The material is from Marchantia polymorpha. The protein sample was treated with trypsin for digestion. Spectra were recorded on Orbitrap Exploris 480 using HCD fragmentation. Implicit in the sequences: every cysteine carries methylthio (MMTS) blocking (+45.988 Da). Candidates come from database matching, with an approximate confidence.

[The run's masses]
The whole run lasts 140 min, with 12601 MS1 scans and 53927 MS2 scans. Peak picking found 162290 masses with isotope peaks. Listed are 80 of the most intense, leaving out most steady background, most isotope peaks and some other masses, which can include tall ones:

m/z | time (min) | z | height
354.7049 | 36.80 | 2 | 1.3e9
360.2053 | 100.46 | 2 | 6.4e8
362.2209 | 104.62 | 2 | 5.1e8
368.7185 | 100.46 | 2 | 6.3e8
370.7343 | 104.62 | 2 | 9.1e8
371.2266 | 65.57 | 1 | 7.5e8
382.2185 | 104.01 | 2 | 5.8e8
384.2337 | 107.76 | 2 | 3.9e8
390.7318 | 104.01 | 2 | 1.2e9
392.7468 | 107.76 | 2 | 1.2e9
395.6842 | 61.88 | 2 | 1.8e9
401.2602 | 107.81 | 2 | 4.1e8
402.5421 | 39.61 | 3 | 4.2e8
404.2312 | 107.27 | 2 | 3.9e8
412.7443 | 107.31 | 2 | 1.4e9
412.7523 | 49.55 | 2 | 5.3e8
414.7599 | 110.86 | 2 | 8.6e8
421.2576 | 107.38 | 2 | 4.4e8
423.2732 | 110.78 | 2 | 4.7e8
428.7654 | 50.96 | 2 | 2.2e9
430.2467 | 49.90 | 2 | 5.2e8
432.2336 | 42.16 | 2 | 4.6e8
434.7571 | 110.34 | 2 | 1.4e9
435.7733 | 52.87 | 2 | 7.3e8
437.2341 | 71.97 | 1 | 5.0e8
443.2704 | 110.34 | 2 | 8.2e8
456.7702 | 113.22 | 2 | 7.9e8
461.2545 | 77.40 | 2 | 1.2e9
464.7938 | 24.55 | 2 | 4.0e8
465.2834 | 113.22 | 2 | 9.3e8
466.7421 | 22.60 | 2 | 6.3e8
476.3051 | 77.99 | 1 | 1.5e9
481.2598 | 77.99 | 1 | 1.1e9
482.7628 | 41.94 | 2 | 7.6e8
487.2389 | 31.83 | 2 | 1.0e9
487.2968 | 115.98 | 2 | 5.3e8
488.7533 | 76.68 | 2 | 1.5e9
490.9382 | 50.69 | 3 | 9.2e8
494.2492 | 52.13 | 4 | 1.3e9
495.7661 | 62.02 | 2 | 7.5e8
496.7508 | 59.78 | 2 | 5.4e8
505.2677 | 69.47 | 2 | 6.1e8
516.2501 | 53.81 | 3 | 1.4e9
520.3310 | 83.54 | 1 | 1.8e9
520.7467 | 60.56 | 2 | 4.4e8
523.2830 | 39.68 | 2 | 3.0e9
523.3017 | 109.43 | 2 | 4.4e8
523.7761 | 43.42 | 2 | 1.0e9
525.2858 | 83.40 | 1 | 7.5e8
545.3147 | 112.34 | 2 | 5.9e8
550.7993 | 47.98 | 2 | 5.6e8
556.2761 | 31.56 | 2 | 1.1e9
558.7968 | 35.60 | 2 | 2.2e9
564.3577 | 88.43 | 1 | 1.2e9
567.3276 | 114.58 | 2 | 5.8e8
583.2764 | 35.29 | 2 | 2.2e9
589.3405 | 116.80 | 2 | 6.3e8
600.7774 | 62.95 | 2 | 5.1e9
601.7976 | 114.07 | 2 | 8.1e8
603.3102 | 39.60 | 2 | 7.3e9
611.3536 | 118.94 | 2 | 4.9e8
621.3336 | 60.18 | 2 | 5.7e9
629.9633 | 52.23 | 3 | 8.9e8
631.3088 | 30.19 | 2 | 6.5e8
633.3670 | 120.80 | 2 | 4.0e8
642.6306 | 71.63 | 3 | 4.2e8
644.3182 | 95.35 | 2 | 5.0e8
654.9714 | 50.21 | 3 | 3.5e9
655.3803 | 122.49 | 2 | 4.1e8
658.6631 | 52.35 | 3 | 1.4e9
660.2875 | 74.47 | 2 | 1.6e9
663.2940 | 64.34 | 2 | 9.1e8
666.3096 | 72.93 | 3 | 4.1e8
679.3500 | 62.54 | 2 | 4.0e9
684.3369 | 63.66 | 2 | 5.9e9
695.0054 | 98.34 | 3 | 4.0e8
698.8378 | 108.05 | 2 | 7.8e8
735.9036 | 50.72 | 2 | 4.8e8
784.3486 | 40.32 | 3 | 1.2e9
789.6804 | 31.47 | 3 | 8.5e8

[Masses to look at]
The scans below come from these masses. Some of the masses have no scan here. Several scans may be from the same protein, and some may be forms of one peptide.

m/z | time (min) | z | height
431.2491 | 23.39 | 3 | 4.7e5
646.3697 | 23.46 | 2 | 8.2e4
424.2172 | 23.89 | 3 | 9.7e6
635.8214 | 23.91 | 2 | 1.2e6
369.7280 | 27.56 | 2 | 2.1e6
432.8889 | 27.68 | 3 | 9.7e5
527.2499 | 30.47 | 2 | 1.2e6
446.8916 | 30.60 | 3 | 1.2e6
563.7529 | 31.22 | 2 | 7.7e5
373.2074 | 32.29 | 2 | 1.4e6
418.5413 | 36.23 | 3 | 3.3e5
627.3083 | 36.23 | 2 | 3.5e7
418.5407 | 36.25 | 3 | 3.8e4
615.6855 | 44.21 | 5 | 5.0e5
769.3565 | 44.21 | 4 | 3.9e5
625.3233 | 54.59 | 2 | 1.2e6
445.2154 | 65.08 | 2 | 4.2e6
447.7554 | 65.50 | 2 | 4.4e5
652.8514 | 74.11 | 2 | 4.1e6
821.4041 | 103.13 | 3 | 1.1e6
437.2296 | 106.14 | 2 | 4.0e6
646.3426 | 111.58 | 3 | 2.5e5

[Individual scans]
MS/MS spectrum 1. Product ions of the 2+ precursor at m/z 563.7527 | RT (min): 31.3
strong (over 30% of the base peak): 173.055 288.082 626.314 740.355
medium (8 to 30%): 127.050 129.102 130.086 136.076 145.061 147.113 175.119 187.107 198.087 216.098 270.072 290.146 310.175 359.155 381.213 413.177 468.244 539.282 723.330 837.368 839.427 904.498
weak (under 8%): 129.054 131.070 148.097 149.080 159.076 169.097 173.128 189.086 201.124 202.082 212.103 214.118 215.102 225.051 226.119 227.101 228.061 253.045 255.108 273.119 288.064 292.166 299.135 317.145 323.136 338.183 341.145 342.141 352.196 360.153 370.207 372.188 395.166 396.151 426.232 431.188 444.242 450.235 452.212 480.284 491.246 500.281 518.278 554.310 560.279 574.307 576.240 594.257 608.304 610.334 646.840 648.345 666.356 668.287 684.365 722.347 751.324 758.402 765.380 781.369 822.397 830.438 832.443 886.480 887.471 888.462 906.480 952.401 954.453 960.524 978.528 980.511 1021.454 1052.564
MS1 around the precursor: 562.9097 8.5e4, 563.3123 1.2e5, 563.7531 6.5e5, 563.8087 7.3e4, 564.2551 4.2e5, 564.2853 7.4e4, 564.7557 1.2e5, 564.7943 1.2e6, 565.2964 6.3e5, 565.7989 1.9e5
Proposed peptides:
1. DGDVNSASAYK (confidence 99%)
From: Nitrate reductase (AXG93_3217s1190, A0A176VXJ2)
Matched peaks: y1-H2O 129.102, y1-NH3 130.086, imm. Y 136.076, a2 145.061, y1 147.113, internal SA 159.076, b2 173.055, internal DV-CO 187.107, internal NS 202.082, internal VN 214.118, internal DV 215.102, internal NSA-H2O 255.108, b3-H2O 270.072, internal NSA 273.119, b3 288.082, y2-H2O 292.166, y2 310.175, internal SASA 317.145, internal NSAS 360.153, internal VNSA 372.188, y3 381.213, y4-H2O 450.235, y4 468.244, y5 539.282, y6-H2O 608.304, y6 626.314, y7-H2O 722.347, y7-NH3 723.330, y7 740.355, y8-NH3 822.397, y8 839.427, y9 954.453

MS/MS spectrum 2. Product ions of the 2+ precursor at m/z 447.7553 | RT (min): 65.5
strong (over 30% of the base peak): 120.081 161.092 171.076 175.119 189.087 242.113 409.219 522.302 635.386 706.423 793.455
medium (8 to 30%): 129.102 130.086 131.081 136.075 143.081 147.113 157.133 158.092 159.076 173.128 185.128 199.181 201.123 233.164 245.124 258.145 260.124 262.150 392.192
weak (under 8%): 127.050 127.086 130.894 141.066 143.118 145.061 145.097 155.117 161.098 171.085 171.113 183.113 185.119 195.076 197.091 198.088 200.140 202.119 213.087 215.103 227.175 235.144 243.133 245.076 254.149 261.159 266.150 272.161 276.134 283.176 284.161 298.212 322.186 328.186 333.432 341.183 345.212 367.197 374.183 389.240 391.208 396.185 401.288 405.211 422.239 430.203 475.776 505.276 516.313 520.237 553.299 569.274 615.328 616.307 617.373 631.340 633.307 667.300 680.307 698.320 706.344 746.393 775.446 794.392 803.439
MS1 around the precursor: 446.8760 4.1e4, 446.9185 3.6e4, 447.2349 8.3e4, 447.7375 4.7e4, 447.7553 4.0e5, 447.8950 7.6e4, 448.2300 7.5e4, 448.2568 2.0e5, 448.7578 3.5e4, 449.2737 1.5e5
Proposed peptides:
1. TSALLFSR (confidence 99%)
From: non-specific serine/threonine protein kinase (AXG93_2587s1380, A0A176WSA1)
Matched peaks: imm. F 120.081, internal SA-CO 131.081, internal SA-H2O 141.066, internal AL-CO 157.133, y1-NH3 158.092, internal SA 159.076, a2 161.092, b2-H2O 171.076, y1 175.119, internal AL 185.128, b2 189.087, internal LL-CO 199.181, internal LL 227.175, internal LF-CO 233.164, b3-H2O 242.113, y2-NH3 245.124, internal SAL-H2O 254.149, b3 260.124, internal LF 261.159, y2 262.150, internal SAL 272.161, internal ALL 298.212, y3-H2O 391.208, y3-NH3 392.192, y3 409.219, y4-NH3 505.276, y4 522.302, y5-H2O 617.373, y5 635.386, y6 706.423, y7-H2O 775.446, y7 793.455

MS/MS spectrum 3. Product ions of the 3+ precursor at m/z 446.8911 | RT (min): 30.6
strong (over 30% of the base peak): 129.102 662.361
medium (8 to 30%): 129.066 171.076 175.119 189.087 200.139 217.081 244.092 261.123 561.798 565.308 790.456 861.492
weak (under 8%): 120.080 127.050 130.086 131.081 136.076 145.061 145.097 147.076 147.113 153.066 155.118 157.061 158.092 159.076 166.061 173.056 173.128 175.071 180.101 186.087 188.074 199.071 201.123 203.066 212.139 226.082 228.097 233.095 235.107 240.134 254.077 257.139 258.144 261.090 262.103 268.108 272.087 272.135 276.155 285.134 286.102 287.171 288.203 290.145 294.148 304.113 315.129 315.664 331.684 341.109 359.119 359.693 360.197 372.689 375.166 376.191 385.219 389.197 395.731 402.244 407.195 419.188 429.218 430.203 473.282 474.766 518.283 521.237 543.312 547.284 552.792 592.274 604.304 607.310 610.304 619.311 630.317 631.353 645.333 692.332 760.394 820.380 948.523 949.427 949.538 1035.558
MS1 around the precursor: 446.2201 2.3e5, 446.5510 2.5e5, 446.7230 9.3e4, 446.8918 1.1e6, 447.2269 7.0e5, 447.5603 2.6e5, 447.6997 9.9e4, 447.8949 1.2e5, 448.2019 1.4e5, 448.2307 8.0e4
Proposed peptides:
1. TDSSSAKPYNLR (confidence 99%)
From: non-specific serine/threonine protein kinase (AXG93_2587s1380, A0A176WSA1)
Matched peaks: internal SA-CO 131.081, imm. Y 136.076, internal SS-CO 147.076, internal SS-H2O 157.061, y1-NH3 158.092, internal SA 159.076, internal SS 175.071, y1 175.119, a2 189.087, b2-H2O 199.071, internal AK 200.139, internal DS 203.066, b2 217.081, internal SSS-H2O 244.092, internal PY 261.123, internal SSS 262.103, b3-H2O 286.102, internal SAK 287.171, y2 288.203, b3 304.113, y5++ 331.684, internal PYN 375.166, y3-NH3 385.219, y6++ 395.731, y3 402.244, y8++ 474.766, y9++ 518.283, y10-H2O++ 552.792, y10++ 561.798, y4 565.308, y11-H2O++ 610.304, y11++ 619.311, y5-NH3 645.333, y5 662.361, y6 790.456, y7 861.492, y8 948.523, y9 1035.558

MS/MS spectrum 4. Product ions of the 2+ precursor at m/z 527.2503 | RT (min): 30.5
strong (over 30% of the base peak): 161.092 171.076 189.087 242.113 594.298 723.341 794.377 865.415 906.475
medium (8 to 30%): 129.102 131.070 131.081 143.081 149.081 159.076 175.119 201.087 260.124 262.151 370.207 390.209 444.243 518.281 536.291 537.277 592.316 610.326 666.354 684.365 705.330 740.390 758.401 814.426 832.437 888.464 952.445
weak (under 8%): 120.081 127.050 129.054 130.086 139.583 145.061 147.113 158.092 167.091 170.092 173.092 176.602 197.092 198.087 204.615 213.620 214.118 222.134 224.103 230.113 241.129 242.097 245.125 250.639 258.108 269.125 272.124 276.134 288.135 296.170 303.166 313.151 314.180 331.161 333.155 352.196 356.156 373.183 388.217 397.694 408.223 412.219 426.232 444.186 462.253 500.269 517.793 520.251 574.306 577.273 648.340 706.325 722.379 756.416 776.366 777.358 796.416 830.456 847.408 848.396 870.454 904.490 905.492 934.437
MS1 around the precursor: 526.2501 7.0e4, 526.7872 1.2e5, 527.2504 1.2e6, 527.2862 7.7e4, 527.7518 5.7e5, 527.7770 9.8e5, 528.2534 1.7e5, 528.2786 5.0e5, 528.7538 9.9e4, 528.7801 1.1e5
Proposed peptides:
1. TSAAEGFQSR (confidence 99%)
From: Nitrate reductase (AXG93_3217s1190, A0A176VXJ2)
Matched peaks: imm. F 120.081, internal SA-CO 131.081, internal AA 143.081, y1-NH3 158.092, internal SA 159.076, a2 161.092, b2-H2O 171.076, internal AE-CO 173.092, y1 175.119, b2 189.087, internal AE 201.087, internal SAA 230.113, b3-H2O 242.113, y2-NH3 245.125, internal AEG 258.108, b3 260.124, y2 262.151, internal AAE 272.124, internal FQ 276.134, a4 303.166, b4-H2O 313.151, b4 331.161, internal GFQ 333.155, y3-NH3 373.183, y3 390.209, y7++ 397.694, y4-NH3 520.251, y4 537.277, y5-NH3 577.273, y5 594.298, y6-H2O 705.330, y6 723.341, y7-H2O 776.366, y7-NH3 777.358, y7 794.377, y8-H2O 847.408, y8-NH3 848.396, y8 865.415, y9-H2O 934.437, y9 952.445

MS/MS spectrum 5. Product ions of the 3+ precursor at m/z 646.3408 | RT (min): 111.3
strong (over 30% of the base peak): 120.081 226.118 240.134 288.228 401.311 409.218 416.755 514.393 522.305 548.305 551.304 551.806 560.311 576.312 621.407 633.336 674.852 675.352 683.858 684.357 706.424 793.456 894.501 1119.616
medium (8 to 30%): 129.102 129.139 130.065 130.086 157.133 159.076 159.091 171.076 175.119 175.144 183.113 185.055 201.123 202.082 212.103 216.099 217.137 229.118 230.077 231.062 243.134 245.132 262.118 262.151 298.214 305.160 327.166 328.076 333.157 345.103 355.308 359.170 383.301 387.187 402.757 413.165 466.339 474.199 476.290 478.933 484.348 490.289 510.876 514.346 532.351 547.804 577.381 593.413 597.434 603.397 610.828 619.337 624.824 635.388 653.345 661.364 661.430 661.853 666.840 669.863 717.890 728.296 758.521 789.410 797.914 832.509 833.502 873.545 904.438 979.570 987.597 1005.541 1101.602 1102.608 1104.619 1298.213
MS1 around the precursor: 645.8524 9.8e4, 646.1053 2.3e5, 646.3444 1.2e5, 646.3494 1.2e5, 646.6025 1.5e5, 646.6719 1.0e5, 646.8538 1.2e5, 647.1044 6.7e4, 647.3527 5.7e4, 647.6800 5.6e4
Against scan 2, this peptide measures about 1042.50 Da heavier. Shared peaks include scan 2's y1, y2, y3, y4, y5, y6 and y7.
Proposed peptides:
1. GSLEVFGGAPQTSALLFSR (confidence 99%)
From: non-specific serine/threonine protein kinase (AXG93_2587s1380, A0A176WSA1)
Matched peaks: imm. F 120.081, y1 175.119, internal GAP 226.118, b3-H2O 240.134, internal FGG 262.118, y2 262.151, internal ALL 298.214, internal PQT 327.166, internal FGGA 333.157, b4 387.187, y3 409.218, y4 522.305, y10-H2O++ 551.304, y10-H2O++ M+1 551.806, y10++ 560.311, y5 635.388, y6 706.424, y7 793.456, y8 894.501, y9-NH3 1005.541, y10-H2O 1101.602, y10 1119.616

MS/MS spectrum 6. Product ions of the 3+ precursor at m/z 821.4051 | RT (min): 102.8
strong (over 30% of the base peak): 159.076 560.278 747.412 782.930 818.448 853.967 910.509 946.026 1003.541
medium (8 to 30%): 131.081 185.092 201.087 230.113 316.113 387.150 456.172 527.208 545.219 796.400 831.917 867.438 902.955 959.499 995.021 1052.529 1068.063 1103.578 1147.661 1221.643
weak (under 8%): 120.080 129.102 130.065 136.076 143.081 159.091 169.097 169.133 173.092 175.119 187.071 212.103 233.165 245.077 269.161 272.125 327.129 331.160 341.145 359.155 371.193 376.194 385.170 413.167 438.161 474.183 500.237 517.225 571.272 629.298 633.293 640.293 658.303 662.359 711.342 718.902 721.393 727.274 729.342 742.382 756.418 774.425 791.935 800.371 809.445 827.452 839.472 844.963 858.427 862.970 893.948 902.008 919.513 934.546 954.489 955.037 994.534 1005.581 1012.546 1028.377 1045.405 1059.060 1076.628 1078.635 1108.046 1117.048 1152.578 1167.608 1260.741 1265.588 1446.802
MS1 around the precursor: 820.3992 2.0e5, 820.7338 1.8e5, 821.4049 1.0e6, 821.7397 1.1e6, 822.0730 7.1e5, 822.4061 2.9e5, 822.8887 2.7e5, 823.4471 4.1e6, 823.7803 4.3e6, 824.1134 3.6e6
Proposed peptides:
1. SAAEDALAAAGIRPSQILS[+79.9663]PSGSGR (confidence 98%)
From: non-specific serine/threonine protein kinase (AXG93_2587s1380, A0A176WSA1)
Matched peaks: a2 131.081, internal AA 143.081, b2 159.076, internal AE-CO 173.092, y1 175.119, internal PS 185.092, internal DA 187.071, internal AE 201.087, b3-H2O 212.103, b3 230.113, internal ED 245.077, internal AAE 272.125, internal AED 316.113, a4 331.160, b4-H2O 341.145, b4 359.155, internal DALA 371.193, y4 376.194, internal AAED 387.150, b5-H2O 456.172, b5 474.183, a6 517.225, b6-H2O 527.208, b6 545.219, y6 560.278, y7-H3PO4 629.298, y12++ 633.293, b7-H2O 640.293, b7 658.303, y13-H3PO4++ 662.359, y13++ 711.342, y14-H3PO4++ 718.902, y7 727.274, b8 729.342, y8-H3PO4 742.382, y15-H3PO4++ 747.412, y16-H3PO4++ 782.930, y15++ 796.400, b9 800.371, y17-H3PO4++ 818.448, y16++ 831.917, y18-H3PO4++ 853.967, y17-H2O++ 858.427, y17++ 867.438, y18-H2O++ 893.948, y18++ 902.955, y19-H3PO4++ 910.509, y20-H3PO4++ 946.026, y19++ 959.499, y20++ 995.021, y21-H3PO4++ 1003.541, y21++ 1052.529, y22-H3PO4++ 1068.063, y23-H3PO4++ 1103.578, y22-H2O++ 1108.046, y22++ 1117.048, y23++ 1152.578, y12-H3PO4 1167.608, y12 1265.588

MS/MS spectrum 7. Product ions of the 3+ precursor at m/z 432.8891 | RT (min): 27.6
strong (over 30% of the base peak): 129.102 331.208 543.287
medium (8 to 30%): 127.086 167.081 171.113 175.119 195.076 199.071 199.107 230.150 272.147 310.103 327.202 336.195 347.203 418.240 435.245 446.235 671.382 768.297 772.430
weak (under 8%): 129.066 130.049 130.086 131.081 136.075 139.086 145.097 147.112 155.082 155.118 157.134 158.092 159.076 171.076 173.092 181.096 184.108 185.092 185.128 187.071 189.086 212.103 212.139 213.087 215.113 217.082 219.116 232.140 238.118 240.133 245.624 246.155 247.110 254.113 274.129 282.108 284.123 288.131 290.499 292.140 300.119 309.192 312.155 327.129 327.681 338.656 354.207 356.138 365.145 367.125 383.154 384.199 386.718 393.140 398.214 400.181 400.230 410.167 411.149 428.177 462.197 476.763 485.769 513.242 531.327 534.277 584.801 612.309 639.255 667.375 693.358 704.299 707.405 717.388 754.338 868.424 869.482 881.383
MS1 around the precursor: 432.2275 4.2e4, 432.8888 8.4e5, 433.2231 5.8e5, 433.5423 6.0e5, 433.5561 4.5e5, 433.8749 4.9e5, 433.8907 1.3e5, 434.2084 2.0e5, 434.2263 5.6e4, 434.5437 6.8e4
Proposed peptides:
1. [+26.0157]-QGDTPTKPDVGR (confidence 75%)
2. something unlisted (confidence 25%)
From: non-specific serine/threonine protein kinase (AXG93_2587s1380, A0A176WSA1), if the peptide is right
Matched peaks: a1 127.086, b1 155.082, y1-NH3 158.092, internal TP-CO 171.113, y1 175.119, internal TP-H2O 181.096, a2 184.108, internal PD-CO 185.092, internal DT-CO 189.086, b2-NH3 195.076, internal DT-H2O 199.071, internal TP 199.107, b2 212.103, internal TK-H2O 212.139, internal PD 213.087, y2-NH3 215.113, internal DT 217.082, internal TK 230.150, y2 232.140, y5++ 272.147, internal PTK-H2O 309.192, b3-NH3 310.103, internal PDV 312.155, b3 327.129, internal PTK 327.202, y6-NH3++ 327.681, y3 331.208, y6++ 336.195, y7++ 386.718, a4 400.181, b4-H2O 410.167, b4-NH3 411.149, b4 428.177, y8++ 435.245, y4 446.235, y9-H2O++ 476.763, y9++ 485.769, y10-H2O++ 534.277, y5 543.287, y6 671.382, y7 772.430, y8 869.482

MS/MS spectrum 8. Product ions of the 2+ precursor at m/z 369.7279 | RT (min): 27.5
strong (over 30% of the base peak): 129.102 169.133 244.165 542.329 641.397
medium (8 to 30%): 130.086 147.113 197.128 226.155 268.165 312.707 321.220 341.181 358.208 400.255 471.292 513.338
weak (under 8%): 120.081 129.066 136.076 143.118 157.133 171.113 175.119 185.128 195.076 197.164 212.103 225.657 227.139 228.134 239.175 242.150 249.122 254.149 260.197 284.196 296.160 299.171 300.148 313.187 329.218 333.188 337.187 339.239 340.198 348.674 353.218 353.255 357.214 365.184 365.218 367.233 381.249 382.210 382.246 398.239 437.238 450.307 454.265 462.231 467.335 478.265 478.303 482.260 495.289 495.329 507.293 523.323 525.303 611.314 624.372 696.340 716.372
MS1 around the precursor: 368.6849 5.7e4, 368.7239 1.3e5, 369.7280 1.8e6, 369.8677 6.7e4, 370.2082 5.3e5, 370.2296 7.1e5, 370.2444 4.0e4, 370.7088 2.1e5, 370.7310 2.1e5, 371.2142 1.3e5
Proposed peptides:
1. PVALNPK (confidence 99%)
From: Nitrate reductase (AXG93_3217s1190, A0A176VXJ2)
Matched peaks: y1-H2O 129.102, y1-NH3 130.086, internal VA-CO 143.118, y1 147.113, internal AL-CO 157.133, a2 169.133, internal VA 171.113, internal AL 185.128, b2 197.128, internal NP 212.103, y2-H2O 226.155, y2-NH3 227.139, internal LN 228.134, y2 244.165, b3 268.165, internal VAL 284.196, internal ALN 299.171, y3-H2O 340.198, y3-NH3 341.181, a4 353.255, y3 358.208, b4 381.249, internal VALN 398.239, y4-NH3 454.265, y4 471.292, b5-NH3 478.265, b5 495.289, y5-NH3 525.303, y5 542.329, y6-NH3 624.372, y6 641.397

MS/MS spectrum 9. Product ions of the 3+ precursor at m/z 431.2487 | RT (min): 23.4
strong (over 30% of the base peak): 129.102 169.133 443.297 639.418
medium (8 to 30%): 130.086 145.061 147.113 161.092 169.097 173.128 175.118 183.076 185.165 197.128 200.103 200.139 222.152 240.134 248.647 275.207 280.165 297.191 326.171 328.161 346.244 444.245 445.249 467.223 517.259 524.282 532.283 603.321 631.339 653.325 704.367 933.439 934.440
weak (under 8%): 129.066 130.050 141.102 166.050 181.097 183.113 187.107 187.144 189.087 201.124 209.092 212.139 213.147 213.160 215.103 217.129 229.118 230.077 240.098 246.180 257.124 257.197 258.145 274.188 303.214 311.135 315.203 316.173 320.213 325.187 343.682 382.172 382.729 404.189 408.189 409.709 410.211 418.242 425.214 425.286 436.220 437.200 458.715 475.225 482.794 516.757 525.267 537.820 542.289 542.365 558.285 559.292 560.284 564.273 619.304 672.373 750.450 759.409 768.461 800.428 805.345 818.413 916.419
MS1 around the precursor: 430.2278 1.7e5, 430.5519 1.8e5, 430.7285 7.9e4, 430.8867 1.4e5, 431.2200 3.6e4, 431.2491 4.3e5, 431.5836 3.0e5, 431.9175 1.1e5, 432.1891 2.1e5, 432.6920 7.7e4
Proposed peptides:
1. AQQPVEPVPAKK (confidence 99%)
From: Nitrate reductase (AXG93_3217s1190, A0A176VXJ2)
Matched peaks: y1-H2O 129.102, y1-NH3 130.086, y1 147.113, b2-NH3 183.076, b2 200.103, y4++ 222.152, y2-H2O 257.197, y2 275.207, internal PAK 297.191, b3-NH3 311.135, y6++ 320.213, internal QPV 325.187, internal PVE 326.171, b3 328.161, y3 346.244, b4-NH3 408.189, b4 425.214, y4-H2O 425.286, y4 443.297, y9++ 482.794, b5 524.282, y10-H2O++ 537.820, y5 542.365, y6 639.418, b6 653.325, y7-H2O 750.450, y7 768.461

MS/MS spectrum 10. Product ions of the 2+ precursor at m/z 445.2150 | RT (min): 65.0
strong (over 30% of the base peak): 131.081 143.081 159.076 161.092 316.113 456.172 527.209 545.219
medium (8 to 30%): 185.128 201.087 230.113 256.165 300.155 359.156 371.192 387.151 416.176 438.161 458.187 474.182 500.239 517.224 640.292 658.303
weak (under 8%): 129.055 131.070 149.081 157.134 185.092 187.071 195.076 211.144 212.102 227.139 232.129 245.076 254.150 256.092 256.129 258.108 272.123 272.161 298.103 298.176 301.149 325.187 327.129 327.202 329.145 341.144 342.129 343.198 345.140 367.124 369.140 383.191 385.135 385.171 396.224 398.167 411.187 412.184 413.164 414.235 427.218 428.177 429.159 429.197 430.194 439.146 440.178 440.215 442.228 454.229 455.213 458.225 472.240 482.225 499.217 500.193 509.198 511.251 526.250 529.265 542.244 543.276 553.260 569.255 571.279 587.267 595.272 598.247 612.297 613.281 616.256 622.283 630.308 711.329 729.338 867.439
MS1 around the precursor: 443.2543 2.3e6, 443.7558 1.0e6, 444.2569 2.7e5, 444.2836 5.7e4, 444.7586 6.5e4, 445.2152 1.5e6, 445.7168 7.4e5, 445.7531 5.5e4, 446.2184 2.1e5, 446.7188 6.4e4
Against scan 6, the neutral mass is about 1572.78 Da lighter. Shared peaks include scan 6's b2, b3, b4, b5, b6, b7 and b8.
Proposed peptides:
1. SAAEDALAAA (confidence 99%)
From: non-specific serine/threonine protein kinase (AXG93_2587s1380, A0A176WSA1)
Matched peaks: a2 131.081, y2-H2O 143.081, internal AL-CO 157.134, b2 159.076, y2 161.092, internal AL 185.128, internal DA 187.071, internal AE 201.087, b3-H2O 212.102, b3 230.113, y3 232.129, internal ED 245.076, internal ALA 256.165, internal AAE 272.123, internal AED-H2O 298.103, internal DAL 300.155, internal AED 316.113, y4-H2O 327.202, b4-H2O 341.144, b4 359.156, internal DALA 371.192, internal AAED 387.151, internal EDAL 429.197, b5-H2O 456.172, b5 474.182, a6 517.224, b6-H2O 527.209, b6 545.219, a7 630.308, b7-H2O 640.292, b7 658.303, b8-H2O 711.329, b8 729.338

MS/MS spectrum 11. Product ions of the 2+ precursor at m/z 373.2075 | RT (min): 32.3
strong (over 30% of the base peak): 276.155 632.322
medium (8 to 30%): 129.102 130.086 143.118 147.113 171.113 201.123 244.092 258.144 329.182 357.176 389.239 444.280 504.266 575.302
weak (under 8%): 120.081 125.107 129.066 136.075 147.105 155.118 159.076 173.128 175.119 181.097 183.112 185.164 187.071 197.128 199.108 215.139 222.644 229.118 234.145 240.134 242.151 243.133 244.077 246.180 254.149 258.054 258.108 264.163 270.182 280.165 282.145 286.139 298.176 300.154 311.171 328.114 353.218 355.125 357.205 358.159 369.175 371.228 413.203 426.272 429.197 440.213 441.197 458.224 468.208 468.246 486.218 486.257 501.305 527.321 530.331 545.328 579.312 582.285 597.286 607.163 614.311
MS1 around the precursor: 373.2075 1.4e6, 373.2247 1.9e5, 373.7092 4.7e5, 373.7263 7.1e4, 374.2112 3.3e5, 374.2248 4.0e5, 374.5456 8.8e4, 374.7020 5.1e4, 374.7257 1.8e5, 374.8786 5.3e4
Proposed peptides:
1. LGADIEK (confidence 99%)
From: 3-oxoacyl-[acyl-carrier-protein] reductase (AXG93_1593s1770, A0A176WM52)
Matched peaks: internal GA 129.066, y1-H2O 129.102, y1-NH3 130.086, a2 143.118, y1 147.113, internal AD-CO 159.076, b2 171.113, internal AD 187.071, internal DI-CO 201.123, internal IE-CO 215.139, internal DI 229.118, b3 242.151, internal IE 243.133, internal GAD 244.092, y2-H2O 258.144, y2 276.155, internal ADI 300.154, a4 329.182, b4 357.176, internal DIE 358.159, y3-H2O 371.228, y3 389.239, internal ADIE 429.197, y4-H2O 486.257, y4 504.266, y5 575.302, y6-H2O 614.311, y6 632.322

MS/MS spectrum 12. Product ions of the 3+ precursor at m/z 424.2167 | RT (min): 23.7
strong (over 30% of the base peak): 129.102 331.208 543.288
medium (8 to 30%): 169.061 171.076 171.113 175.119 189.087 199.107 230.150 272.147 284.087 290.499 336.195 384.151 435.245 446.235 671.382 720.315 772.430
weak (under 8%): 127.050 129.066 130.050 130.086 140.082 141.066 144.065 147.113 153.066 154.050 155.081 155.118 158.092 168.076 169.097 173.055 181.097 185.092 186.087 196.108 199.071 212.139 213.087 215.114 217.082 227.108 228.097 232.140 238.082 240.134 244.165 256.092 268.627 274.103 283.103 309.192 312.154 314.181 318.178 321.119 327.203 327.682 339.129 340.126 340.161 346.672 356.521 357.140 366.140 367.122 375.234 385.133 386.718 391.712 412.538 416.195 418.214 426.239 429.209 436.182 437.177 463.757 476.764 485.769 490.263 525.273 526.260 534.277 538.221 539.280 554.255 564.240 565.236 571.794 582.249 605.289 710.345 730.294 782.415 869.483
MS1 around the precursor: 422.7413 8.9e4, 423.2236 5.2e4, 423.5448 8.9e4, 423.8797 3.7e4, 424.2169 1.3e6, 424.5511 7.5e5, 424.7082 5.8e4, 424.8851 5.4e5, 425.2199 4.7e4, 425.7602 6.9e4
Proposed peptides:
1. QGDTPTKPDVGR (confidence 99%)
From: non-specific serine/threonine protein kinase (AXG93_2587s1380, A0A176WSA1)
Matched peaks: a2 158.092, b2-H2O 168.076, b2-NH3 169.061, internal TP-CO 171.113, internal GD 173.055, y1 175.119, internal TP-H2O 181.097, internal PD-CO 185.092, b2 186.087, internal DT-CO 189.087, internal DT-H2O 199.071, internal TP 199.107, internal TK-H2O 212.139, internal PD 213.087, y2-NH3 215.114, internal DT 217.082, internal TK 230.150, y2 232.140, internal GDT-H2O 256.092, y5++ 272.147, internal GDT 274.103, b3-H2O 283.103, b3-NH3 284.087, internal PTK-H2O 309.192, internal PDV 312.154, y3-NH3 314.181, internal PTK 327.203, y6-NH3++ 327.682, y3 331.208, y6++ 336.195, b4-H2O 384.151, b4-NH3 385.133, y7++ 386.718, parent-H2O+++ 418.214, y8-H2O++ 426.239, y4-NH3 429.209, y8++ 435.245, y4 446.235, y9-H2O++ 476.764, y9++ 485.769, y5-H2O 525.273, y5-NH3 526.260, y10-H2O++ 534.277, internal PTKPD 539.280, y5 543.288, y11++ 571.794, b6-H2O 582.249, y6 671.382, b7-H2O 710.345, y7 772.430, y8 869.483

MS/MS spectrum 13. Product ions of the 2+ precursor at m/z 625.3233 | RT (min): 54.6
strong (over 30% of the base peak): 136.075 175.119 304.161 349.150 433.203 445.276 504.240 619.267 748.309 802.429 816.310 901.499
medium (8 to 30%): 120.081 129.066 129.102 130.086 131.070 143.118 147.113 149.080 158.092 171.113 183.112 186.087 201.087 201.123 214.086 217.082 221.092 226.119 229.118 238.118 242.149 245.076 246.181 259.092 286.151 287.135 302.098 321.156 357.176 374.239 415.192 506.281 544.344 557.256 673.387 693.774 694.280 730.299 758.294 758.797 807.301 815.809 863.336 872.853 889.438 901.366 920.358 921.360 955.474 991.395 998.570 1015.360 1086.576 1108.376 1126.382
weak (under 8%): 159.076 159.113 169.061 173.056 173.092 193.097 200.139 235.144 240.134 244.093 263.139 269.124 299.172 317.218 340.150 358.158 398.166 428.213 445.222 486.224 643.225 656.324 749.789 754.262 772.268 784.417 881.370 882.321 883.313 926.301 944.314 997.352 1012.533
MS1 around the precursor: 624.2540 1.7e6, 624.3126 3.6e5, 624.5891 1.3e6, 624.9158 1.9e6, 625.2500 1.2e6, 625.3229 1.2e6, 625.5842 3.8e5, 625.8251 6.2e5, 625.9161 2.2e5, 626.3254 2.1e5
Proposed peptides:
1. YGQVEEVAGAVK (confidence 99%)
From: 3-oxoacyl-[acyl-carrier-protein] reductase (AXG93_1593s1770, A0A176WM52)
Matched peaks: y1-H2O 129.102, y1-NH3 130.086, imm. Y 136.075, y1 147.113, a2 193.097, b2 221.092, y2 246.181, internal VAGA 299.172, y3 317.218, a3 321.156, internal VEE-H2O 340.150, b3 349.150, internal QVE 357.176, internal VEE 358.158, y4 374.239, y5 445.276, y10-H2O++ 506.281, y6 544.344, y7 673.387, y8-H2O 784.417, y8 802.429, y9 901.499, y10-NH3 1012.533, y11 1086.576

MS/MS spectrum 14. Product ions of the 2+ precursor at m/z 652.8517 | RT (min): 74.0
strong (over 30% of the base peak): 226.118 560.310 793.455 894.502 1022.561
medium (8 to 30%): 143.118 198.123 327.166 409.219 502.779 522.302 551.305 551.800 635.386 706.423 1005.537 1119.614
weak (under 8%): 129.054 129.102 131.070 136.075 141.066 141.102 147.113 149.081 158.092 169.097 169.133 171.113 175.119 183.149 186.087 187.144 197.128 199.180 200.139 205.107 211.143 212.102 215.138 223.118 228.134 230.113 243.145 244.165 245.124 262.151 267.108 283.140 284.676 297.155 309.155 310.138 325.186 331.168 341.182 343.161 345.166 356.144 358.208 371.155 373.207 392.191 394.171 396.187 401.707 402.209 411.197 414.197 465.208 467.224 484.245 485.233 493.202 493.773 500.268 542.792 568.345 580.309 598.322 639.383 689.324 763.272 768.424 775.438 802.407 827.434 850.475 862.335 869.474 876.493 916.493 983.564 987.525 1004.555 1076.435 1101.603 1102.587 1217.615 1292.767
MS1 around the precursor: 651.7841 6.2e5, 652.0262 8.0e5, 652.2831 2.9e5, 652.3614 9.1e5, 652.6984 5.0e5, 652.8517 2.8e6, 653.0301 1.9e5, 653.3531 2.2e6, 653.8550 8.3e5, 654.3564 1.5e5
Against scan 2, the neutral mass is about 410.19 Da heavier. Shared peaks include that scan's y1, y2, y3, y4, y5, y6 and y7.
Proposed peptides:
1. GGAPQTSALLFSR (confidence 99%)
From: non-specific serine/threonine protein kinase (AXG93_2587s1380, A0A176WSA1)
Matched peaks: internal AP-CO 141.102, a3 158.092, internal AP 169.097, y1 175.119, b3 186.087, internal PQ-CO 198.123, internal QT-H2O 212.102, internal PQ 226.118, internal QT 230.113, y2-NH3 245.124, y2 262.151, b4 283.140, internal APQ 297.155, internal PQT-H2O 309.155, internal PQT 327.166, internal TSAL 373.207, y3-NH3 392.191, b5-NH3 394.171, y3 409.219, b5 411.197, internal PQTS 414.197, internal PQTSA 485.233, y9-H2O++ 502.779, y4 522.302, y10-H2O++ 551.305, y10-NH3++ 551.800, y10++ 560.310, internal PQTSAL 598.322, y5 635.386, y6 706.423, y7-H2O 775.438, y7 793.455, y8-H2O 876.493, y8 894.502, y9-H2O 1004.555, y9-NH3 1005.537, y9 1022.561, y10-H2O 1101.603, y10-NH3 1102.587, y10 1119.614

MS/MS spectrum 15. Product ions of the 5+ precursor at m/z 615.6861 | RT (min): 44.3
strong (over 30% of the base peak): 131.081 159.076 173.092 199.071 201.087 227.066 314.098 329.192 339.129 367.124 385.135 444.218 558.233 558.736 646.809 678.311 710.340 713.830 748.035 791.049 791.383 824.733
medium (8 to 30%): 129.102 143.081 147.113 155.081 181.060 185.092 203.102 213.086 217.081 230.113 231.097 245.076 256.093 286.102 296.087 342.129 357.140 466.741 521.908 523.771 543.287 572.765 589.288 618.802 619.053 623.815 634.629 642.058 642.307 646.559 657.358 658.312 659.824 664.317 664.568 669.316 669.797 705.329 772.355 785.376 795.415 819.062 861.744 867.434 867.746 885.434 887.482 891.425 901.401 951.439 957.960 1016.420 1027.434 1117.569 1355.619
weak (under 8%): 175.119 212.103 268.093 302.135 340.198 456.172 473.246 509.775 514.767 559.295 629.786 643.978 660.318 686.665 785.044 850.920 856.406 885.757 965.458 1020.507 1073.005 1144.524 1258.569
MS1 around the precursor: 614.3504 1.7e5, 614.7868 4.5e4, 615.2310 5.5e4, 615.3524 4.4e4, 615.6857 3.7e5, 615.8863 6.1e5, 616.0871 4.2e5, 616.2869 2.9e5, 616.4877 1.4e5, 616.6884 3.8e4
Proposed peptides:
1. EDSAAETELARPPGSHAPNKDENDVDGPR (confidence 99%)
From: Amino acid transporter transmembrane domain-containing protein (AXG93_3457s1440, A0A176VZK5)
Matched peaks: internal SA-CO 131.081, internal AA 143.081, internal PG 155.081, internal SA 159.076, internal AE-CO 173.092, y1 175.119, internal AE 201.087, internal ET-CO 203.102, internal PN 212.103, internal ET-H2O 213.086, a2 217.081, b2-H2O 227.066, internal SAA 230.113, internal ET 231.097, b2 245.076, internal AET 302.135, b3-H2O 314.098, y3 329.192, internal PNK 340.198, b4-H2O 385.135, y4 444.218, b5-H2O 456.172, y14+++ 521.908, y5 543.287, y10++ 572.765, y11++ 629.786, y18+++ 634.629, y6 658.312, y12-NH3++ 669.797, y12++ 678.311, y19+++ 686.665, y20+++ 710.340, y13++ 713.830, y21+++ 748.035, y7 772.355, y22+++ 791.049, y22+++ M+1 791.383, y23+++ 824.733, y24+++ 867.746, y25+++ 891.425, y8 901.401, y18++ 951.439, y9 1016.420, y10 1144.524, y11 1258.569, y12 1355.619

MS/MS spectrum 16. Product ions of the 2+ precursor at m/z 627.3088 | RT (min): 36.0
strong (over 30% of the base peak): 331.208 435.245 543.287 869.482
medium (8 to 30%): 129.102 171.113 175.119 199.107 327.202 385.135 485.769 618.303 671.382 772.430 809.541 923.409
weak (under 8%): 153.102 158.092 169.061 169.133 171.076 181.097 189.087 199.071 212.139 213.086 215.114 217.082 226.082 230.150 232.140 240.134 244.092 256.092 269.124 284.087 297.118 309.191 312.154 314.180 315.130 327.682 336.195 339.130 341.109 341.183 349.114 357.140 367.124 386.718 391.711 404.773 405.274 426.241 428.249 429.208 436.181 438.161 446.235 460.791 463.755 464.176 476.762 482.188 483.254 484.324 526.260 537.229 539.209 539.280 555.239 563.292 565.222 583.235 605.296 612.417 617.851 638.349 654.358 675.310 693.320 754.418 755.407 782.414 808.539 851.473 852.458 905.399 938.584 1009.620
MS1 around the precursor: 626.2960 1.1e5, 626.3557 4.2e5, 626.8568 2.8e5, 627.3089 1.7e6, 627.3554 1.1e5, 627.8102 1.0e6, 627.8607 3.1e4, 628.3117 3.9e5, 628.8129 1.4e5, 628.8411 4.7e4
Compared with scan 12, the neutral mass is about 17.03 Da lighter. Shared peaks include that scan's y5, y6, y6++, y7, y7++, y8, y8++ and y9++. Moved by the same mass: that scan's b2 to 169.061.
Proposed peptides:
1. [-17.0265]-QGDTPTKPDVGR (confidence 99%)
From: non-specific serine/threonine protein kinase (AXG93_2587s1380, A0A176WSA1)
Matched peaks: y1-NH3 158.092, b2 169.061, internal TP-CO 171.113, y1 175.119, internal TP-H2O 181.097, internal DT-CO 189.087, internal DT-H2O 199.071, internal TP 199.107, internal TK-H2O 212.139, internal PD 213.086, y2-NH3 215.114, internal DT 217.082, internal TK 230.150, y2 232.140, a3 256.092, b3 284.087, internal PTK-H2O 309.191, internal PDV 312.154, y3-NH3 314.180, internal PTK 327.202, y6-NH3++ 327.682, y3 331.208, y6++ 336.195, internal KPD 341.183, a4 357.140, b4-H2O 367.124, b4 385.135, y7++ 386.718, y8-H2O++ 426.241, internal TPTK 428.249, y4-NH3 429.208, y8++ 435.245, y4 446.235, b5-H2O 464.176, y9-H2O++ 476.762, b5 482.188, y9++ 485.769, y5-NH3 526.260, internal PTKPD 539.280, y5 543.287, a6 555.239, b6-H2O 565.222, b6 583.235, parent-H2O++ 618.303, internal PTKPDV 638.349, y6-NH3 654.358, y6 671.382, b7-H2O 693.320, y7-H2O 754.418, y7-NH3 755.407, y7 772.430, y8-H2O 851.473, y8-NH3 852.458, y8 869.482, b9-H2O 905.399, b9 923.409

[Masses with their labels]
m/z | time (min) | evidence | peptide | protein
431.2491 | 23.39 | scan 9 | AQQPVEPVPAKK | Nitrate reductase (A0A176VXJ2)
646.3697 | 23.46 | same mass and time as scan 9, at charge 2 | AQQPVEPVPAKK | Nitrate reductase (A0A176VXJ2)
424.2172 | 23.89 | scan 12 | QGDTPTKPDVGR | non-specific serine/threonine protein kinase (A0A176WSA1)
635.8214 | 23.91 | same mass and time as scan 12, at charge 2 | QGDTPTKPDVGR | non-specific serine/threonine protein kinase (A0A176WSA1)
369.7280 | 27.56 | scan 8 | PVALNPK | Nitrate reductase (A0A176VXJ2)
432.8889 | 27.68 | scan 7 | [+26.0157]-QGDTPTKPDVGR (uncertain) | non-specific serine/threonine protein kinase (A0A176WSA1), if the peptide is right
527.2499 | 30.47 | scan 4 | TSAAEGFQSR | Nitrate reductase (A0A176VXJ2)
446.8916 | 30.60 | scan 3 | TDSSSAKPYNLR | non-specific serine/threonine protein kinase (A0A176WSA1)
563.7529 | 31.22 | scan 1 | DGDVNSASAYK | Nitrate reductase (A0A176VXJ2)
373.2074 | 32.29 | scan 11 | LGADIEK | 3-oxoacyl-[acyl-carrier-protein] reductase (A0A176WM52)
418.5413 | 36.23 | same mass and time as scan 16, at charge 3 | [-17.0265]-QGDTPTKPDVGR | non-specific serine/threonine protein kinase (A0A176WSA1)
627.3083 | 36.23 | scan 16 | [-17.0265]-QGDTPTKPDVGR | non-specific serine/threonine protein kinase (A0A176WSA1)
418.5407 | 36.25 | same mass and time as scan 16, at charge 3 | [-17.0265]-QGDTPTKPDVGR | non-specific serine/threonine protein kinase (A0A176WSA1)
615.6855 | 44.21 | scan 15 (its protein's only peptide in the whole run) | EDSAAETELARPPGSHAPNKDENDVDGPR | Amino acid transporter transmembrane domain-containing protein (A0A176VZK5) (rests on one peptide)
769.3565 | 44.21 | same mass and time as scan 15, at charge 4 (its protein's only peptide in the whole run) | EDSAAETELARPPGSHAPNKDENDVDGPR | Amino acid transporter transmembrane domain-containing protein (A0A176VZK5) (rests on one peptide)
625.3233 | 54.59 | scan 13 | YGQVEEVAGAVK | 3-oxoacyl-[acyl-carrier-protein] reductase (A0A176WM52)
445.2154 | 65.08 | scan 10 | SAAEDALAAA | non-specific serine/threonine protein kinase (A0A176WSA1)
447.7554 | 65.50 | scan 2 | TSALLFSR | non-specific serine/threonine protein kinase (A0A176WSA1)
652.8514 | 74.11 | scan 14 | GGAPQTSALLFSR | non-specific serine/threonine protein kinase (A0A176WSA1)
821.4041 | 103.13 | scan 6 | SAAEDALAAAGIRPSQILS[+79.9663]PSGSGR | non-specific serine/threonine protein kinase (A0A176WSA1)
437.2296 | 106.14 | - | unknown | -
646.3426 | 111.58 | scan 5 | GSLEVFGGAPQTSALLFSR | non-specific serine/threonine protein kinase (A0A176WSA1)

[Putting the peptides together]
- Scans 1, 4, 8 and 9: 4 peptides of Nitrate reductase (AXG93_3217s1190, A0A176VXJ2). These scans cover residues 14-34, 702-713 and 844-850 of its 1102 residues.
- Scans 2, 3, 5, 6, 10, 12, 14 and 16: 7 peptides of non-specific serine/threonine protein kinase (AXG93_2587s1380, A0A176WSA1). These scans cover residues 5-16, 18-29 and 33-76 of its 1115 residues. Scan 7 may belong here too.
- Scans 11 and 13: 2 peptides of 3-oxoacyl-[acyl-carrier-protein] reductase (AXG93_1593s1770, A0A176WM52). These scans cover residues 290-296 and 307-318 of its 343 residues.